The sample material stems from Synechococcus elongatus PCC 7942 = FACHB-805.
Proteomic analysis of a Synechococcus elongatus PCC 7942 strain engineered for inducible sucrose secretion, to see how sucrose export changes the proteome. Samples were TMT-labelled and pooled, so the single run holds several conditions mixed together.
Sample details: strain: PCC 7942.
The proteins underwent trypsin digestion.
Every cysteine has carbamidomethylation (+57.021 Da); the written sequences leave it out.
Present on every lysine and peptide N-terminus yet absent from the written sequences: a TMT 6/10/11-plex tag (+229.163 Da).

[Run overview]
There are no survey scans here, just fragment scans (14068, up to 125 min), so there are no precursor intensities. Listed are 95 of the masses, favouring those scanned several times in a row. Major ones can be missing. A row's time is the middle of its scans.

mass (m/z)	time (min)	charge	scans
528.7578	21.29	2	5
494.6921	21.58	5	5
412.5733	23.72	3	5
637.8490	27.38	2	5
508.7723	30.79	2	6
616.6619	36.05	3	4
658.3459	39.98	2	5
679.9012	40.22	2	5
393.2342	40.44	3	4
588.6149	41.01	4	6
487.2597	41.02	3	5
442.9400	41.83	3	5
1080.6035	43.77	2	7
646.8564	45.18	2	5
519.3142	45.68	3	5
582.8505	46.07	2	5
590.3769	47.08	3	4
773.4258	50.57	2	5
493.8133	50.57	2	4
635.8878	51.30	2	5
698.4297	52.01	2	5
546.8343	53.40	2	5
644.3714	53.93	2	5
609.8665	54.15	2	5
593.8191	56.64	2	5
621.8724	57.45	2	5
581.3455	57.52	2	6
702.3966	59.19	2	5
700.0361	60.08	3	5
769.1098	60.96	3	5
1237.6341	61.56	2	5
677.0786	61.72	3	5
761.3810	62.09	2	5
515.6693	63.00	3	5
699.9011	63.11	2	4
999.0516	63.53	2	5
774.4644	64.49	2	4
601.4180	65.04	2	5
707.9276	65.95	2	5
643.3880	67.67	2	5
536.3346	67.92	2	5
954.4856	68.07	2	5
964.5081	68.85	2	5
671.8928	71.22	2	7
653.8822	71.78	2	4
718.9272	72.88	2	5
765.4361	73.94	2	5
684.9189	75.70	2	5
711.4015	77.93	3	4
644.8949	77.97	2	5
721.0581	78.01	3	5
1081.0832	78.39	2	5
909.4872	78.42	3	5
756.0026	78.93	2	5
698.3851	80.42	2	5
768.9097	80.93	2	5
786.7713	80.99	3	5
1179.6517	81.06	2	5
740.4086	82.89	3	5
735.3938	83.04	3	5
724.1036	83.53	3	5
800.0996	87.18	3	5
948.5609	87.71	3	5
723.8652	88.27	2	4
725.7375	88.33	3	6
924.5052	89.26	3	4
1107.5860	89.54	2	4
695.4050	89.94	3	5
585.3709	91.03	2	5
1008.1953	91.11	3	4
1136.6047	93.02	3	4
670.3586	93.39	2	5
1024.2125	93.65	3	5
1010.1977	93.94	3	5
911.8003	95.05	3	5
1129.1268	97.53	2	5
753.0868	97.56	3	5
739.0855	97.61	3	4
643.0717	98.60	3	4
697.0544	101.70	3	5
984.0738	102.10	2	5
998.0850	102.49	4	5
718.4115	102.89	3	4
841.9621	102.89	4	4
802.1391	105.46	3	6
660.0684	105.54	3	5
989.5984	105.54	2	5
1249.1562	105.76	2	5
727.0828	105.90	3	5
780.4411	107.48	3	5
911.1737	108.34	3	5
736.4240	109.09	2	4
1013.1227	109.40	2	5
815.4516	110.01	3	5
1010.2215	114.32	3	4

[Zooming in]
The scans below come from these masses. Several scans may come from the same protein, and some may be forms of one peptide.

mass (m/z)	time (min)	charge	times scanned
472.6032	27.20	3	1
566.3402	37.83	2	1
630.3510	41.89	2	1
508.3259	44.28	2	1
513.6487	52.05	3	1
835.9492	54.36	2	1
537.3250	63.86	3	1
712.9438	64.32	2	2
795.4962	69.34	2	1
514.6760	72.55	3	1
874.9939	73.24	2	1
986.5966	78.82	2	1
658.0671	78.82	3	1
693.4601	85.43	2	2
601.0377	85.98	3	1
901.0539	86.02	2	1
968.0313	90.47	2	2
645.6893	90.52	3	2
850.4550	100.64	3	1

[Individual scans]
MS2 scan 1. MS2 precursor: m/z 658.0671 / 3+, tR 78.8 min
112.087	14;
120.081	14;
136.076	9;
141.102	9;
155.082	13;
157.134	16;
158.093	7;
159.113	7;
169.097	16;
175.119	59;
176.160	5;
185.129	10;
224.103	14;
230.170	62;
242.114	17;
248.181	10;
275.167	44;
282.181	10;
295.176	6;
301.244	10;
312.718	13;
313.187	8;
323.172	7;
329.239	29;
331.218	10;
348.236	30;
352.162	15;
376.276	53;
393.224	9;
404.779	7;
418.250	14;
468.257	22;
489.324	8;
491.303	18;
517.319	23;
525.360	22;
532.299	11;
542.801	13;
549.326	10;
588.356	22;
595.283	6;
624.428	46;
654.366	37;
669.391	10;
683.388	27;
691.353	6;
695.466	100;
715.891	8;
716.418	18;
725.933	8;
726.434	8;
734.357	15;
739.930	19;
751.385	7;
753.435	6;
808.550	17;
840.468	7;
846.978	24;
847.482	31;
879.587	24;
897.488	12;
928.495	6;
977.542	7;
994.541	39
Interpretation: VPVVAIAVPGSVYDK
How sure: 0.99
Competing matches: none close
Matched peaks:
| m/z | ion |
|---|---|
| 376.276 | y1 |
| 491.303 | y2 |
| 654.366 | y3 |
| 753.435 | y4 |
| 840.468 | y5 |
| 897.488 | y6 |
| 994.541 | y7 |
| 329.239 | b1 |
| 525.360 | b3 |
| 624.428 | b4 |
| 695.466 | b5 |
| 808.550 | b6 |
| 879.587 | b7 |
| 301.244 | a1 |
| 224.103 | internal PGS-H2O |
| 242.114 | internal PGS |
| 136.076 | imm Y |
| 230.170 | tag ion |

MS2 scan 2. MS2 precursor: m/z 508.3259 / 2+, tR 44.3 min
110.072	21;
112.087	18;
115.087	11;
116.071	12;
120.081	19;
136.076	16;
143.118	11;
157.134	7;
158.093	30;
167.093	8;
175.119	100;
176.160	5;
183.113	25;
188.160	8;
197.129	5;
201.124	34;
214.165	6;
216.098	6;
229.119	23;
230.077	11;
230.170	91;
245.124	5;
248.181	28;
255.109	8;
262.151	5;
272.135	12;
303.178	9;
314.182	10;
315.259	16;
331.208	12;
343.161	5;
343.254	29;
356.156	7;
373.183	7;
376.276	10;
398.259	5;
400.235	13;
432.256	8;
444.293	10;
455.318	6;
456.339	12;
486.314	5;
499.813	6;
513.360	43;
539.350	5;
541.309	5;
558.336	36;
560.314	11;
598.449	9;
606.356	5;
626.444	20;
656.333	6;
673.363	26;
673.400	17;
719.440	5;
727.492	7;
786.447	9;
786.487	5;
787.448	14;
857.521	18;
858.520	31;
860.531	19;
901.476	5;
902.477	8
Interpretation: LLGITNR
How sure: 0.99
Competing matches: none close
Matched peaks:
| m/z | ion |
|---|---|
| 175.119 | y1 |
| 560.314 | y5 |
| 673.400 | y6 |
| 343.254 | b1 |
| 456.339 | b2 |
| 513.360 | b3 |
| 626.444 | b4 |
| 727.492 | b5 |
| 158.093 | y1-NH3 |
| 272.135 | y2-NH3 |
| 373.183 | y3-NH3 |
| 315.259 | a1 |
| 598.449 | a4 |
| 499.813 | precursor-NH3++ |
| 112.087 | imm R-NH3 |
| 230.170 | tag ion |

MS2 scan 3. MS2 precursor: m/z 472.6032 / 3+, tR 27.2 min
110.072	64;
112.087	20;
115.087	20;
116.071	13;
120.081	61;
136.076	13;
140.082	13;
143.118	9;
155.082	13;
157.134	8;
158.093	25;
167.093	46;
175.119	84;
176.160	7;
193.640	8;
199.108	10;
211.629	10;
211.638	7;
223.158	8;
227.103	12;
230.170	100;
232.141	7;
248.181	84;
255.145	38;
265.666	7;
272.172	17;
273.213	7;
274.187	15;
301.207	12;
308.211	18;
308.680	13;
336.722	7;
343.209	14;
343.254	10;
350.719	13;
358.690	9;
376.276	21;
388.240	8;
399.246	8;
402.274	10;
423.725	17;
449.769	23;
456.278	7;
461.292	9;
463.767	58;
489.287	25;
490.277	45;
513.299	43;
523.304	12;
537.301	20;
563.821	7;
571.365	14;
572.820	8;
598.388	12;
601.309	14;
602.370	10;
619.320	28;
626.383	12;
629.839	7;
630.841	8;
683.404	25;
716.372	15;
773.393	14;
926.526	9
Interpretation: RSGLGPEFAPR
How sure: 0.99
Competing matches: none close
Matched peaks:
| m/z | ion |
|---|---|
| 175.119 | y1 |
| 272.172 | y2 |
| 343.209 | y3 |
| 490.277 | y4 |
| 619.320 | y5 |
| 716.372 | y6 |
| 358.690 | y6++ |
| 773.393 | y7 |
| 193.640 | b1++ |
| 265.666 | b3++ |
| 350.719 | b5++ |
| 399.246 | b6++ |
| 926.526 | b7 |
| 463.767 | b7++ |
| 537.301 | b8++ |
| 572.820 | b9++ |
| 158.093 | y1-NH3 |
| 255.145 | y2-NH3 |
| 601.309 | y5-H2O |
| 456.278 | b2-NH3 |
| 513.299 | b3-NH3 |
| 626.383 | b4-NH3 |
| 683.404 | b5-NH3 |
| 155.082 | internal GP |
| 199.108 | internal PE-CO |
| 227.103 | internal PE |
| 112.087 | imm R-NH3 |
| 120.081 | imm F |
| 230.170 | tag ion |

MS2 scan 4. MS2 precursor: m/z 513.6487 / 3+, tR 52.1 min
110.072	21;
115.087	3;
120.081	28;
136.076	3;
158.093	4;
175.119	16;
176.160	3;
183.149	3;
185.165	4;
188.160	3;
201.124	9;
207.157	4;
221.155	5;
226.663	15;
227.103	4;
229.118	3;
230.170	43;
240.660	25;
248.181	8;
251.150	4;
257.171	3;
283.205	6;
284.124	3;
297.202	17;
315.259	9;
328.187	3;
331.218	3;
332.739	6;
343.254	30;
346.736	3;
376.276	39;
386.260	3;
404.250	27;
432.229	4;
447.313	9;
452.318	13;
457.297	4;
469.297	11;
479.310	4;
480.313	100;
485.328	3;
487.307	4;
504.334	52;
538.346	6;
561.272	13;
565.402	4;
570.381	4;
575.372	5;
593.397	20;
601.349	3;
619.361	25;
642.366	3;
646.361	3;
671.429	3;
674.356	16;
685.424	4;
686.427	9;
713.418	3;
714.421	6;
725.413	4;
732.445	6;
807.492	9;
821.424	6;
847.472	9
Interpretation: LHLVDLDGAK
How sure: 0.99
Competing matches: none close
Matched peaks:
| m/z | ion |
|---|---|
| 376.276 | y1 |
| 447.313 | y2 |
| 504.334 | y3 |
| 619.361 | y4 |
| 732.445 | y5 |
| 847.472 | y6 |
| 343.254 | b1 |
| 480.313 | b2 |
| 240.660 | b2++ |
| 593.397 | b3 |
| 297.202 | b3++ |
| 346.736 | b4++ |
| 807.492 | b5 |
| 404.250 | b5++ |
| 487.307 | y3-NH3 |
| 601.349 | y4-H2O |
| 315.259 | a1 |
| 452.318 | a2 |
| 565.402 | a3 |
| 201.124 | internal DL-CO |
| 229.118 | internal DL |
| 251.150 | internal HL |
| 328.187 | internal LVD |
| 110.072 | imm H |
| 230.170 | tag ion |

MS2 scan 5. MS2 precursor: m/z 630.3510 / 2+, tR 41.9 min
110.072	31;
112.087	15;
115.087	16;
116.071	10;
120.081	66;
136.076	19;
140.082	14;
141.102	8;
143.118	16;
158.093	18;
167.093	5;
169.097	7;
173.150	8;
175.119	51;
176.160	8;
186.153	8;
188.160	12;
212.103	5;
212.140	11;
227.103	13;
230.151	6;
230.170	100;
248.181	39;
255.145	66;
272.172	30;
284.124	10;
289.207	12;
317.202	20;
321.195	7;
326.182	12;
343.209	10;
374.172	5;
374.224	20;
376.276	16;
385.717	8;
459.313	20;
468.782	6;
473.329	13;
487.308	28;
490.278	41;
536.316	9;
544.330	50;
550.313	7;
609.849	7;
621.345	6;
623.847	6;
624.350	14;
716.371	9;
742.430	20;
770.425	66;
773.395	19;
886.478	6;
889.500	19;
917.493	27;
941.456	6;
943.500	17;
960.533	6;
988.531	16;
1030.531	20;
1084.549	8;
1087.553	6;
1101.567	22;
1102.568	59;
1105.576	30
Relative to scan 3, this peptide measures about 156.10 Da lighter. The peaks in common include that scan's y1, y2, y3, y4, y6 and y7. Shifted by that mass: that scan's b7 to 770.425 (b6 here).
Interpretation: SGLGPEFAPR
How sure: 0.99
Competing matches: none close
Matched peaks:
| m/z | ion |
|---|---|
| 175.119 | y1 |
| 272.172 | y2 |
| 343.209 | y3 |
| 490.278 | y4 |
| 716.371 | y6 |
| 773.395 | y7 |
| 886.478 | y8 |
| 943.500 | y9 |
| 317.202 | b1 |
| 374.224 | b2 |
| 487.308 | b3 |
| 544.330 | b4 |
| 770.425 | b6 |
| 917.493 | b7 |
| 988.531 | b8 |
| 158.093 | y1-NH3 |
| 255.145 | y2-NH3 |
| 326.182 | y3-NH3 |
| 289.207 | a1 |
| 459.313 | a3 |
| 742.430 | a6 |
| 889.500 | a7 |
| 960.533 | a8 |
| 621.345 | precursor-H2O++ |
| 141.102 | internal AP-CO |
| 169.097 | internal AP |
| 227.103 | internal PE |
| 284.124 | internal GPE |
| 374.172 | internal PEF |
| 112.087 | imm R-NH3 |
| 120.081 | imm F |
| 230.170 | tag ion |

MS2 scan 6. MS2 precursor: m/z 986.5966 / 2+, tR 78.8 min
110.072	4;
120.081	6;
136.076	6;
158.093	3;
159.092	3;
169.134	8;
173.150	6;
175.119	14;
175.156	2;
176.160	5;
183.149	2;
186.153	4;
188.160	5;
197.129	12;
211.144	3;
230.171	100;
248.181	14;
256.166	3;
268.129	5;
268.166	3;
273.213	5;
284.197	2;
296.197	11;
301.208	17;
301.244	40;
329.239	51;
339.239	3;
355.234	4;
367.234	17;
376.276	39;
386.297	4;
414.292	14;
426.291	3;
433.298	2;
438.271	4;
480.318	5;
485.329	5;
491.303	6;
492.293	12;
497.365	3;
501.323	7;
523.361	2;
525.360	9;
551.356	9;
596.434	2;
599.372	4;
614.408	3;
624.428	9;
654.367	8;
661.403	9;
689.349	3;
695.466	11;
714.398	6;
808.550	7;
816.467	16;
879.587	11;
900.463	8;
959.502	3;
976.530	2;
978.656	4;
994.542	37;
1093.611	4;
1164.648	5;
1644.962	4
Same neutral mass as scan 1, in a different charge state and at about the same time. The peaks in common include scan 1's b4, b5, b6, b7, y1, y2, y3 and y7.
Interpretation: VPVVAIAVPGSVYDK
How sure: 0.99
Competing matches: none close
Matched peaks:
| m/z | ion |
|---|---|
| 376.276 | y1 |
| 491.303 | y2 |
| 654.367 | y3 |
| 994.542 | y7 |
| 1093.611 | y8 |
| 1164.648 | y9 |
| 329.239 | b1 |
| 426.291 | b2 |
| 525.360 | b3 |
| 624.428 | b4 |
| 695.466 | b5 |
| 808.550 | b6 |
| 879.587 | b7 |
| 978.656 | b8 |
| 976.530 | y7-H2O |
| 301.244 | a1 |
| 497.365 | a3 |
| 596.434 | a4 |
| 169.134 | internal PV-CO |
| 197.129 | internal PV |
| 256.166 | internal AIA |
| 268.166 | internal AVP |
| 284.197 | internal VAI |
| 296.197 | internal PVV |
| 355.234 | internal VAIA |
| 367.234 | internal PVVA |
| 480.318 | internal PVVAI |
| 551.356 | internal PVVAIA |
| 136.076 | imm Y |
| 230.171 | tag ion |

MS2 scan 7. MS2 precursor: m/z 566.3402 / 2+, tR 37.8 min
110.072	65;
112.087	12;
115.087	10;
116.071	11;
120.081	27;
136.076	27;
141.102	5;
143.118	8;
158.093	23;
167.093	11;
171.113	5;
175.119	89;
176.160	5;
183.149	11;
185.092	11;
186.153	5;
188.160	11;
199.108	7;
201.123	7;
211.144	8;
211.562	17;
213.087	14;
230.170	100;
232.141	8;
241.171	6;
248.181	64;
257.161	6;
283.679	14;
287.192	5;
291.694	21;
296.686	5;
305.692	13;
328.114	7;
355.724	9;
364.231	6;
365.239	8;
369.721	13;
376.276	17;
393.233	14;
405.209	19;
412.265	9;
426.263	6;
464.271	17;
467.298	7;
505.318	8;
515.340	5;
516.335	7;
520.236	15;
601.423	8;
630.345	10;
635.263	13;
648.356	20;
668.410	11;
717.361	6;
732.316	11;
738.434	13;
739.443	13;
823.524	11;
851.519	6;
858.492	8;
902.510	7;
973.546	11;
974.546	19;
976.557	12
Interpretation: YAPSPLVR
How sure: 0.99
Competing matches: none close
Matched peaks:
| m/z | ion |
|---|---|
| 175.119 | y1 |
| 668.410 | y6 |
| 739.443 | y7 |
| 393.233 | b1 |
| 464.271 | b2 |
| 648.356 | b4 |
| 858.492 | b6 |
| 158.093 | y1-NH3 |
| 257.161 | y2-NH3 |
| 467.298 | y4-NH3 |
| 630.345 | b4-H2O |
| 365.239 | a1 |
| 112.087 | imm R-NH3 |
| 136.076 | imm Y |
| 230.170 | tag ion |

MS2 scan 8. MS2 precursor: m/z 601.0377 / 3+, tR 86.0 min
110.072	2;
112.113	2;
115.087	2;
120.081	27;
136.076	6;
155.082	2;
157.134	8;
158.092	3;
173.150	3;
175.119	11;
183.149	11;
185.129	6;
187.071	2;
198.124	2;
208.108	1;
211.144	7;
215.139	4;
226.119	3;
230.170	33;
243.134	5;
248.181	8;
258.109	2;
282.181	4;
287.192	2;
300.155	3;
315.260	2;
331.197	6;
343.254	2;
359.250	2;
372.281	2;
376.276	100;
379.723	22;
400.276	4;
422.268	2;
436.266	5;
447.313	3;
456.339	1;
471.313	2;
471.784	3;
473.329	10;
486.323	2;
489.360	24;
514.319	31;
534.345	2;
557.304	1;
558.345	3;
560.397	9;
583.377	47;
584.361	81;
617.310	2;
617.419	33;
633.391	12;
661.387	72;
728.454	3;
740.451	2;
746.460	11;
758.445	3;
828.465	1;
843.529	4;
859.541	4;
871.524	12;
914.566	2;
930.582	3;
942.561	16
Interpretation: GINFPIALEGALK
How sure: 0.99
Competing matches: none close
Matched peaks:
| m/z | ion |
|---|---|
| 376.276 | y1 |
| 489.360 | y2 |
| 560.397 | y3 |
| 617.419 | y4 |
| 746.460 | y5 |
| 859.541 | y6 |
| 930.582 | y7 |
| 287.192 | b1 |
| 400.276 | b2 |
| 514.319 | b3 |
| 661.387 | b4 |
| 758.445 | b5 |
| 871.524 | b6 |
| 942.561 | b7 |
| 359.250 | y1-NH3 |
| 728.454 | y5-H2O |
| 372.281 | a2 |
| 486.323 | a3 |
| 633.391 | a4 |
| 843.529 | a6 |
| 914.566 | a7 |
| 157.134 | internal IA-CO |
| 183.149 | internal PI-CO |
| 185.129 | internal IA |
| 187.071 | internal EG |
| 211.144 | internal PI |
| 215.139 | internal LE-CO |
| 243.134 | internal LE |
| 258.109 | internal EGA |
| 282.181 | internal PIA |
| 300.155 | internal LEG |
| 120.081 | imm F |
| 230.170 | tag ion |

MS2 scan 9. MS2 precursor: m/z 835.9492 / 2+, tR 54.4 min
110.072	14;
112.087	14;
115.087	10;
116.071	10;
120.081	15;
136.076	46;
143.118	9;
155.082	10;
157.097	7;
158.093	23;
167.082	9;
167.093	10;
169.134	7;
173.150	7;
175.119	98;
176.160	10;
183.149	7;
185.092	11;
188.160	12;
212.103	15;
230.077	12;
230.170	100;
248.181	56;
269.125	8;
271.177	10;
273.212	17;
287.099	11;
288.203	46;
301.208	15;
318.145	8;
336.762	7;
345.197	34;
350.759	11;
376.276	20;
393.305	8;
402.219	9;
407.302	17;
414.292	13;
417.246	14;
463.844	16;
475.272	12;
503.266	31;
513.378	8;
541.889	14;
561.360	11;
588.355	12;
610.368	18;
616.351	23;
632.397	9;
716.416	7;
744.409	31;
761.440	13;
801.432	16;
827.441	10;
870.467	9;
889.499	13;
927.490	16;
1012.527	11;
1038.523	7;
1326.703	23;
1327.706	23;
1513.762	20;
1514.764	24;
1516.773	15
Interpretation: DGTLQGPNLEELR
How sure: 0.99
Competing matches: none close
Matched peaks:
| m/z | ion |
|---|---|
| 175.119 | y1 |
| 288.203 | y2 |
| 417.246 | y3 |
| 870.467 | y7 |
| 927.490 | y8 |
| 1326.703 | y12 |
| 345.197 | b1 |
| 402.219 | b2 |
| 503.266 | b3 |
| 616.351 | b4 |
| 744.409 | b5 |
| 801.432 | b6 |
| 1012.527 | b8 |
| 158.093 | y1-NH3 |
| 271.177 | y2-NH3 |
| 1038.523 | y9-NH3 |
| 475.272 | a3 |
| 588.355 | a4 |
| 716.416 | a5 |
| 827.441 | precursor-NH3++ |
| 269.125 | internal GPN |
| 112.087 | imm R-NH3 |
| 230.170 | tag ion |
| 1327.706 | y12 isotope |

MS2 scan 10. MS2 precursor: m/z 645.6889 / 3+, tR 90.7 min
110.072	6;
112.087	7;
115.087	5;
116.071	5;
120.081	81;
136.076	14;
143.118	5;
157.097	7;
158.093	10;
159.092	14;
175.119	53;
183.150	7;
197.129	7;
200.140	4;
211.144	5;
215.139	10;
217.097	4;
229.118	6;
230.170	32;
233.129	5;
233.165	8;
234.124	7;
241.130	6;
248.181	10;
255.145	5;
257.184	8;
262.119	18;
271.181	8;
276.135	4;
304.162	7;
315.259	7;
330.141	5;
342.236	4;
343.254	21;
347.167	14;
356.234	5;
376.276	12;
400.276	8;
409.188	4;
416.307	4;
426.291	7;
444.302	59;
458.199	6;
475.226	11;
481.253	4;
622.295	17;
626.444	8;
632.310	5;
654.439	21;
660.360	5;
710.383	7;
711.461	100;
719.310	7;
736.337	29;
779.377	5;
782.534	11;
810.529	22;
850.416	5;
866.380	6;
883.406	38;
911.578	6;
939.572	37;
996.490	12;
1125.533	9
Interpretation: LTPLGVEIFNFQGDR
How sure: 0.99
Competing matches: none close
Matched peaks:
| m/z | ion |
|---|---|
| 175.119 | y1 |
| 347.167 | y3 |
| 475.226 | y4 |
| 622.295 | y5 |
| 736.337 | y6 |
| 883.406 | y7 |
| 996.490 | y8 |
| 1125.533 | y9 |
| 343.254 | b1 |
| 444.302 | b2 |
| 654.439 | b4 |
| 711.461 | b5 |
| 810.529 | b6 |
| 939.572 | b7 |
| 158.093 | y1-NH3 |
| 330.141 | y3-NH3 |
| 458.199 | y4-NH3 |
| 719.310 | y6-NH3 |
| 866.380 | y7-NH3 |
| 632.310 | y11-H2O++ |
| 426.291 | b2-H2O |
| 315.259 | a1 |
| 416.307 | a2 |
| 626.444 | a4 |
| 782.534 | a6 |
| 911.578 | a7 |
| 157.097 | internal GV |
| 183.150 | internal PL-CO |
| 211.144 | internal PL |
| 229.118 | internal VE |
| 234.124 | internal FN-CO |
| 262.119 | internal FN |
| 276.135 | internal FQ |
| 409.188 | internal FNF |
| 112.087 | imm R-NH3 |
| 120.081 | imm F |
| 230.170 | tag ion |

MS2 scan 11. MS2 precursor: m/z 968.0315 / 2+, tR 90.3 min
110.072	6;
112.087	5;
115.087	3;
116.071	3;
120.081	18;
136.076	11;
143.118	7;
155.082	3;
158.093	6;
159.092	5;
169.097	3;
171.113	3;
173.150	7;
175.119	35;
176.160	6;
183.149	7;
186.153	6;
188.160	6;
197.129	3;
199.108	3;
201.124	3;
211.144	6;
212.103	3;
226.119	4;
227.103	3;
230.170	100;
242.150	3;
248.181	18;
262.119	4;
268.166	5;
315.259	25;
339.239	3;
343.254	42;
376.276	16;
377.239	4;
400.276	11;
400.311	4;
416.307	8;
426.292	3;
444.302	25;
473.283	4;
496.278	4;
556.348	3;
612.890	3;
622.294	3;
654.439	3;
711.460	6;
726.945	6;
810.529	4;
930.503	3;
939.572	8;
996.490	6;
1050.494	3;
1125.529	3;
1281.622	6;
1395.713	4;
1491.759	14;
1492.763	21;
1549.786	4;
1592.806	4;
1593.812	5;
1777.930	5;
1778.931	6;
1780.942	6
The same neutral mass as scan 10, at another charge and at about the same time. The peaks in common include that scan's b4, b5, b6, b7, y1, y5, y8 and y9.
Interpretation: LTPLGVEIFNFQGDR
How sure: 0.99
Competing matches: none close
Matched peaks:
| m/z | ion |
|---|---|
| 175.119 | y1 |
| 622.294 | y5 |
| 996.490 | y8 |
| 1125.529 | y9 |
| 1281.622 | y11 |
| 1491.759 | y13 |
| 1592.806 | y14 |
| 343.254 | b1 |
| 444.302 | b2 |
| 654.439 | b4 |
| 711.460 | b5 |
| 810.529 | b6 |
| 939.572 | b7 |
| 158.093 | y1-NH3 |
| 426.292 | b2-H2O |
| 315.259 | a1 |
| 416.307 | a2 |
| 268.166 | internal PLG |
| 496.278 | internal PLGVE |
| 112.087 | imm R-NH3 |
| 120.081 | imm F |
| 230.170 | tag ion |
| 1492.763 | y13 isotope |
| 1593.812 | y14 isotope |

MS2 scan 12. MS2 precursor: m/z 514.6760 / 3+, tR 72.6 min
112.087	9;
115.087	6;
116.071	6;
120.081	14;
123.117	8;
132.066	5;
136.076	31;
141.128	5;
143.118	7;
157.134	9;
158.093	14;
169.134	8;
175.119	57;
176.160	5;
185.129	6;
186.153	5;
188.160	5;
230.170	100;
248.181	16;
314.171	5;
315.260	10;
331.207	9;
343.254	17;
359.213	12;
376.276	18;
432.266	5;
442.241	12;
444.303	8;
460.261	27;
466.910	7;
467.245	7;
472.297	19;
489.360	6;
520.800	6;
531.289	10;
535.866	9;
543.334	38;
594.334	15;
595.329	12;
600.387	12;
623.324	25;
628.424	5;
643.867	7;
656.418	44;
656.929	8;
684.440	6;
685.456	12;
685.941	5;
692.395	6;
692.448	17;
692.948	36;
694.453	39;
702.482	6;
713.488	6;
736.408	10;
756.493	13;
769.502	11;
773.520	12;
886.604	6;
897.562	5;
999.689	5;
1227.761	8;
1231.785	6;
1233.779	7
Interpretation: LEALIAGLKR
How sure: 0.99
Competing matches: none close
Matched peaks:
| m/z | ion |
|---|---|
| 175.119 | y1 |
| 702.482 | y4 |
| 773.520 | y5 |
| 886.604 | y6 |
| 999.689 | y7 |
| 535.866 | y8++ |
| 600.387 | y9++ |
| 343.254 | b1 |
| 472.297 | b2 |
| 543.334 | b3 |
| 656.418 | b4 |
| 769.502 | b5 |
| 897.562 | b7 |
| 158.093 | y1-NH3 |
| 685.456 | y4-NH3 |
| 756.493 | y5-NH3 |
| 315.260 | a1 |
| 444.303 | a2 |
| 628.424 | a4 |
| 314.171 | internal EAL |
| 112.087 | imm R-NH3 |
| 230.170 | tag ion |

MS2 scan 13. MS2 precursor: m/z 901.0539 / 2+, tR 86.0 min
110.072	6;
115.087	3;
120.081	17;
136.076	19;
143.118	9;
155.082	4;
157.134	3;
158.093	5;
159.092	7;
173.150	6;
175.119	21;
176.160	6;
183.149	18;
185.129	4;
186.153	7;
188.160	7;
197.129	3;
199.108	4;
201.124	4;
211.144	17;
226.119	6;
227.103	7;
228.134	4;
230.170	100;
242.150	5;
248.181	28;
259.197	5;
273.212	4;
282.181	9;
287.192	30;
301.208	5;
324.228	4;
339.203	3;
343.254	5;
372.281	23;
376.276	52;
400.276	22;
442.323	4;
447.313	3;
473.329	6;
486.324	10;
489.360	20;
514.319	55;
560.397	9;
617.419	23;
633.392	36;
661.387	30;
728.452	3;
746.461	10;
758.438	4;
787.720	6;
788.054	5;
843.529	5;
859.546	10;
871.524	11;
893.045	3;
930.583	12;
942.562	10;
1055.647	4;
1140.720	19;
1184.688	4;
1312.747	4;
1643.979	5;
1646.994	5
The same neutral mass as scan 8, in a different charge state and at about the same time. The peaks in common include that scan's b7, y1, y2, y3, y4, y5, y6 and y7.
Interpretation: GINFPIALEGALK
How sure: 0.99
Competing matches: none close
Matched peaks:
| m/z | ion |
|---|---|
| 376.276 | y1 |
| 489.360 | y2 |
| 560.397 | y3 |
| 617.419 | y4 |
| 746.461 | y5 |
| 859.546 | y6 |
| 930.583 | y7 |
| 1140.720 | y9 |
| 287.192 | b1 |
| 400.276 | b2 |
| 514.319 | b3 |
| 661.387 | b4 |
| 758.438 | b5 |
| 871.524 | b6 |
| 942.562 | b7 |
| 1055.647 | b8 |
| 1184.688 | b9 |
| 1312.747 | b11 |
| 728.452 | y5-H2O |
| 259.197 | a1 |
| 372.281 | a2 |
| 486.324 | a3 |
| 633.392 | a4 |
| 843.529 | a6 |
| 157.134 | internal IA-CO |
| 183.149 | internal PI-CO |
| 185.129 | internal IA |
| 211.144 | internal PI |
| 228.134 | internal IN |
| 242.150 | internal GAL |
| 282.181 | internal PIA |
| 120.081 | imm F |
| 230.170 | tag ion |

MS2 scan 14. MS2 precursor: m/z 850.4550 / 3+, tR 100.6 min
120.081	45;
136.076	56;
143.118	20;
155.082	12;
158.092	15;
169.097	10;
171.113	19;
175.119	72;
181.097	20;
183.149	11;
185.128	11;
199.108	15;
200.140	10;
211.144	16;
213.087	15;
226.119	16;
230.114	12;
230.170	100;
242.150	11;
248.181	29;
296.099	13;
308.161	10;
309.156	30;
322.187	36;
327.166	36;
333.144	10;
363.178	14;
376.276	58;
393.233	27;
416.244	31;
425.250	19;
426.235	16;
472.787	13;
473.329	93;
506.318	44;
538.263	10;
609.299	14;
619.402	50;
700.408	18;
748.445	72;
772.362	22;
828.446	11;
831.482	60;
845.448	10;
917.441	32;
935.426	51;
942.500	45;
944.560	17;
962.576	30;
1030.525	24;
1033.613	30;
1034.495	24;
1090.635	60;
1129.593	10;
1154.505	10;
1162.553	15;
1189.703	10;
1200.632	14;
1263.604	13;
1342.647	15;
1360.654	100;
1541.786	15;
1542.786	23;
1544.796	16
Interpretation: YLLETLAGVPTQVYYASEFR
How sure: 0.99
Competing matches: none close
Matched peaks:
| m/z | ion |
|---|---|
| 175.119 | y1 |
| 322.187 | y2 |
| 226.119 | y3++ |
| 538.263 | y4 |
| 609.299 | y5 |
| 772.362 | y6 |
| 935.426 | y7 |
| 1034.495 | y8 |
| 1162.553 | y9 |
| 1263.604 | y10 |
| 1360.654 | y11 |
| 393.233 | b1 |
| 506.318 | b2 |
| 619.402 | b3 |
| 748.445 | b4 |
| 962.576 | b6 |
| 1033.613 | b7 |
| 1090.635 | b8 |
| 1189.703 | b9 |
| 158.092 | y1-NH3 |
| 1342.647 | y11-H2O |
| 831.482 | b5-H2O |
| 944.560 | b6-H2O |
| 171.113 | internal PT-CO |
| 181.097 | internal PT-H2O |
| 185.128 | internal LA |
| 199.108 | internal PT |
| 230.114 | internal TQ |
| 242.150 | internal LAG |
| 309.156 | internal PTQ-H2O |
| 327.166 | internal PTQ |
| 426.235 | internal VPTQ |
| 120.081 | imm F |
| 136.076 | imm Y |
| 230.170 | tag ion |

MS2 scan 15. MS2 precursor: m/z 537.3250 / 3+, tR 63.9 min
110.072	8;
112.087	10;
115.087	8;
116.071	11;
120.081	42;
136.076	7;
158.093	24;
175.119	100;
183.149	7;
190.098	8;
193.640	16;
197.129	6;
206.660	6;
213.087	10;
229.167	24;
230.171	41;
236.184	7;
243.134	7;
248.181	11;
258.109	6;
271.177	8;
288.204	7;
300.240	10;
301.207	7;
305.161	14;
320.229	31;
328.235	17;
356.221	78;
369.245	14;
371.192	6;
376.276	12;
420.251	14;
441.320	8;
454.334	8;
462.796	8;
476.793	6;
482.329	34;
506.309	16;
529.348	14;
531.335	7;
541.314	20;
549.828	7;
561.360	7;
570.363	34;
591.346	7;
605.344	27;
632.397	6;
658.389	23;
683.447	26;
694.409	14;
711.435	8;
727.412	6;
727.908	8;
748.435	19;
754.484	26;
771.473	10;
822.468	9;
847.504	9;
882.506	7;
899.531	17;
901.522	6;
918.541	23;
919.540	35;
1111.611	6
Interpretation: RIPDQIEQLLR
How sure: 0.99
Competing matches: none close
Matched peaks:
| m/z | ion |
|---|---|
| 175.119 | y1 |
| 288.204 | y2 |
| 529.348 | y4 |
| 658.389 | y5 |
| 771.473 | y6 |
| 899.531 | y7 |
| 1111.611 | y9 |
| 193.640 | b1++ |
| 711.435 | b4 |
| 356.221 | b4++ |
| 420.251 | b5++ |
| 476.793 | b6++ |
| 541.314 | b7++ |
| 605.344 | b8++ |
| 158.093 | y1-NH3 |
| 271.177 | y2-NH3 |
| 882.506 | y7-NH3 |
| 482.329 | b2-NH3 |
| 694.409 | b4-NH3 |
| 822.468 | b5-NH3 |
| 213.087 | internal PD |
| 243.134 | internal IE |
| 258.109 | internal EQ |
| 371.192 | internal QIE |
| 112.087 | imm R-NH3 |
| 230.171 | tag ion |

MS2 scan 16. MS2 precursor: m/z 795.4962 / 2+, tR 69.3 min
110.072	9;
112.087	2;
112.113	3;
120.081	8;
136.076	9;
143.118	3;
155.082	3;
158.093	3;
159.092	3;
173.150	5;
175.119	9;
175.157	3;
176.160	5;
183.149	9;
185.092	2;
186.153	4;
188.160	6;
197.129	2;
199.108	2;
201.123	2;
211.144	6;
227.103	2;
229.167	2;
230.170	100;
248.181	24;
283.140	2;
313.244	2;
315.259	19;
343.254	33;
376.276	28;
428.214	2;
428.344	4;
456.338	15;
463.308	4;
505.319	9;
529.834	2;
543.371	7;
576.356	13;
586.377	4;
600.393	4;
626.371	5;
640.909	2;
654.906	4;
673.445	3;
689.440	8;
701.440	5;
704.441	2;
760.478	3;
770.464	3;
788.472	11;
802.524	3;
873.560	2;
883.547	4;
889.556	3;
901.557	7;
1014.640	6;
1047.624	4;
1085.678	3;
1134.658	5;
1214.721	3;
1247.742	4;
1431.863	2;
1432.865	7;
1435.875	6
Interpretation: LLSGTSLLAEK
How sure: 0.99
Competing matches: none close
Matched peaks:
| m/z | ion |
|---|---|
| 376.276 | y1 |
| 505.319 | y2 |
| 576.356 | y3 |
| 689.440 | y4 |
| 802.524 | y5 |
| 889.556 | y6 |
| 1047.624 | y8 |
| 1134.658 | y9 |
| 1247.742 | y10 |
| 343.254 | b1 |
| 456.338 | b2 |
| 543.371 | b3 |
| 600.393 | b4 |
| 701.440 | b5 |
| 788.472 | b6 |
| 901.557 | b7 |
| 1014.640 | b8 |
| 1085.678 | b9 |
| 1214.721 | b10 |
| 770.464 | b6-H2O |
| 883.547 | b7-H2O |
| 315.259 | a1 |
| 428.344 | a2 |
| 673.445 | a5 |
| 760.478 | a6 |
| 873.560 | a7 |
| 201.123 | internal LS |
| 230.170 | tag ion |

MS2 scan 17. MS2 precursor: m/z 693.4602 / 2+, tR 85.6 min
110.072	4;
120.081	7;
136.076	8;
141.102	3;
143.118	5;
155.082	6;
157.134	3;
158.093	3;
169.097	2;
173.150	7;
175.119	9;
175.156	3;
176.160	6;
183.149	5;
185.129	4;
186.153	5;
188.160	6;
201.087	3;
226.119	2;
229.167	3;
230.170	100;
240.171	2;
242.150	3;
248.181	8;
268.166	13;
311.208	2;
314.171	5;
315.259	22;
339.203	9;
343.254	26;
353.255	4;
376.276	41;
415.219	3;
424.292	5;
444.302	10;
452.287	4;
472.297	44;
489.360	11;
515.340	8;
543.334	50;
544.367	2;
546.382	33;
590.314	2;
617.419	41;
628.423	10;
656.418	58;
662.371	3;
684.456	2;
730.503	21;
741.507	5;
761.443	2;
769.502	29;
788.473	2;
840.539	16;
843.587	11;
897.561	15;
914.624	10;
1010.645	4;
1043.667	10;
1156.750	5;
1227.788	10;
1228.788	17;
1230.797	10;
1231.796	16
Compared with scan 12, the neutral mass is about 156.10 Da lighter. Shared peaks include that scan's b1, b2, b3, b4, b5 and b7. Moved by the same mass: that scan's y4 to 546.382 (y3 here), y5 to 617.419 (y4 here), y6 to 730.503 (y5 here), y7 to 843.587 (y6 here).
Interpretation: LEALIAGLK
How sure: 0.99
Competing matches: none close
Matched peaks:
| m/z | ion |
|---|---|
| 376.276 | y1 |
| 489.360 | y2 |
| 546.382 | y3 |
| 617.419 | y4 |
| 730.503 | y5 |
| 843.587 | y6 |
| 914.624 | y7 |
| 1043.667 | y8 |
| 343.254 | b1 |
| 472.297 | b2 |
| 543.334 | b3 |
| 656.418 | b4 |
| 769.502 | b5 |
| 840.539 | b6 |
| 897.561 | b7 |
| 1010.645 | b8 |
| 315.259 | a1 |
| 444.302 | a2 |
| 515.340 | a3 |
| 628.423 | a4 |
| 741.507 | a5 |
| 684.456 | precursor-H2O++ |
| 157.134 | internal AL-CO |
| 185.129 | internal AL |
| 201.087 | internal EA |
| 242.150 | internal IAG |
| 314.171 | internal EAL |
| 230.170 | tag ion |

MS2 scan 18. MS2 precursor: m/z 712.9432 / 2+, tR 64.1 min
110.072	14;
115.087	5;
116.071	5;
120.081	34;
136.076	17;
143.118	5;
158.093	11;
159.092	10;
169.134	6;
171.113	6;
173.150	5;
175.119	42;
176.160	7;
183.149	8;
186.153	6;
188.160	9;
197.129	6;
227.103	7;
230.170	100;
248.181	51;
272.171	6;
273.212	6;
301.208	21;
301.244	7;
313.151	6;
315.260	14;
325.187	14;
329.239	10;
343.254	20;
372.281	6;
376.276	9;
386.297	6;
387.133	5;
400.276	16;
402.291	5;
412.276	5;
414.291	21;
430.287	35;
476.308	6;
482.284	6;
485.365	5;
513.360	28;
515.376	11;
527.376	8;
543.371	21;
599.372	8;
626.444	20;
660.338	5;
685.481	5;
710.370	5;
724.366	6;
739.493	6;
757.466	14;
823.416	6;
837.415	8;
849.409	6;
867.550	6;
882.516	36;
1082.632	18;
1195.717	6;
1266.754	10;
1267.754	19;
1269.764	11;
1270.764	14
Interpretation: LSIPVQVGGGLR
How sure: 0.99
Competing matches: none close
Matched peaks:
| m/z | ion |
|---|---|
| 175.119 | y1 |
| 882.516 | y9 |
| 1082.632 | y11 |
| 343.254 | b1 |
| 430.287 | b2 |
| 543.371 | b3 |
| 739.493 | b5 |
| 867.550 | b6 |
| 158.093 | y1-NH3 |
| 412.276 | b2-H2O |
| 315.260 | a1 |
| 402.291 | a2 |
| 515.376 | a3 |
| 325.187 | internal PVQ |
| 230.170 | tag ion |

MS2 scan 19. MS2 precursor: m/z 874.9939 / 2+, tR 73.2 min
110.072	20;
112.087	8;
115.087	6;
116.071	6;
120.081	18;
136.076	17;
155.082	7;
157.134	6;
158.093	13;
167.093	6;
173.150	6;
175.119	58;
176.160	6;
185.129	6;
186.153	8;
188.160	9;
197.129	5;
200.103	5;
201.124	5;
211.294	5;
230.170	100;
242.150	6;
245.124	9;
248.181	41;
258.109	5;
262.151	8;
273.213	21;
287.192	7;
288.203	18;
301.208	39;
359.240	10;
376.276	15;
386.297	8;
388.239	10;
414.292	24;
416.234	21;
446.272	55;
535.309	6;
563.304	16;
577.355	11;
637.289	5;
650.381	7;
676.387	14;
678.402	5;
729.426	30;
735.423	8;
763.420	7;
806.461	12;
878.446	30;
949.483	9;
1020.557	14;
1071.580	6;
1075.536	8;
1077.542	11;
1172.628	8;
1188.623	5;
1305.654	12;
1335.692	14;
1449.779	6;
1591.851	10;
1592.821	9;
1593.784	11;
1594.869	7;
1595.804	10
Interpretation: ALYTGAVDLQEALR
How sure: 0.99
Competing matches: none close
Matched peaks:
| m/z | ion |
|---|---|
| 175.119 | y1 |
| 288.203 | y2 |
| 359.240 | y3 |
| 729.426 | y6 |
| 1071.580 | y10 |
| 1172.628 | y11 |
| 1335.692 | y12 |
| 301.208 | b1 |
| 414.292 | b2 |
| 577.355 | b3 |
| 678.402 | b4 |
| 735.423 | b5 |
| 806.461 | b6 |
| 1020.557 | b8 |
| 158.093 | y1-NH3 |
| 273.213 | a1 |
| 386.297 | a2 |
| 112.087 | imm R-NH3 |
| 136.076 | imm Y |
| 230.170 | tag ion |
Likely co-fragmented peptide: GEFLSDAQLDALSR [z=2] - y2 262.151, b2 416.234, y4 446.272, b3 563.304, b4 676.387, b5 763.420, b6 878.446, b7 949.483, y10 1075.536, b8 1077.542, y11 1188.623, b10 1305.654

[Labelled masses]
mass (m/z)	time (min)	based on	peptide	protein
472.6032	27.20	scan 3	RSGLGPEFAPR	glmS
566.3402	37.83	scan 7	YAPSPLVR	glmS
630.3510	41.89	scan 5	SGLGPEFAPR	glmS
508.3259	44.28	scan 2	LLGITNR	glmS
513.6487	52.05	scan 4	LHLVDLDGAK	hisA
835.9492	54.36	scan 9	DGTLQGPNLEELR	hisA
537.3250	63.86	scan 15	RIPDQIEQLLR	glmS
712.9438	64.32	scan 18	LSIPVQVGGGLR	hisA
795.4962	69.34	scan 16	LLSGTSLLAEK	glmS
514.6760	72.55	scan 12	LEALIAGLKR	glmS
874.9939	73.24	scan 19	ALYTGAVDLQEALR	hisA
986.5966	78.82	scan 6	VPVVAIAVPGSVYDK	glmS
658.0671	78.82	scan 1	VPVVAIAVPGSVYDK	glmS
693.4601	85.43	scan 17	LEALIAGLK	glmS
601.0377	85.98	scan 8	GINFPIALEGALK	glmS
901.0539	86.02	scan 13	GINFPIALEGALK	glmS
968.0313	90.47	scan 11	LTPLGVEIFNFQGDR	glmS
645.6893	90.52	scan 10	LTPLGVEIFNFQGDR	glmS
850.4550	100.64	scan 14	YLLETLAGVPTQVYYASEFR	glmS

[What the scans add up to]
- Scans 1, 2, 3, 5, 6, 7, 8, 10, 11, 12, 13, 14, 15, 16 and 17: 12 peptides of Glutamine--fructose-6-phosphate aminotransferase [isomerizing] (glmS, Q31QV3). These scans cover residues 224-238, 245-255, 338-365, 392-409, 464-483, 508-520 and 549-563 of its 641 residues.
- Scans 4, 9, 18 and 19: 4 peptides of 1-(5-phosphoribosyl)-5-[(5-phosphoribosylamino)methylideneamino] imidazole-4-carboxamide isomerase (hisA, Q8GJM0). These scans cover residues 47-56, 73-84, 171-183 and 224-237 of its 256 residues.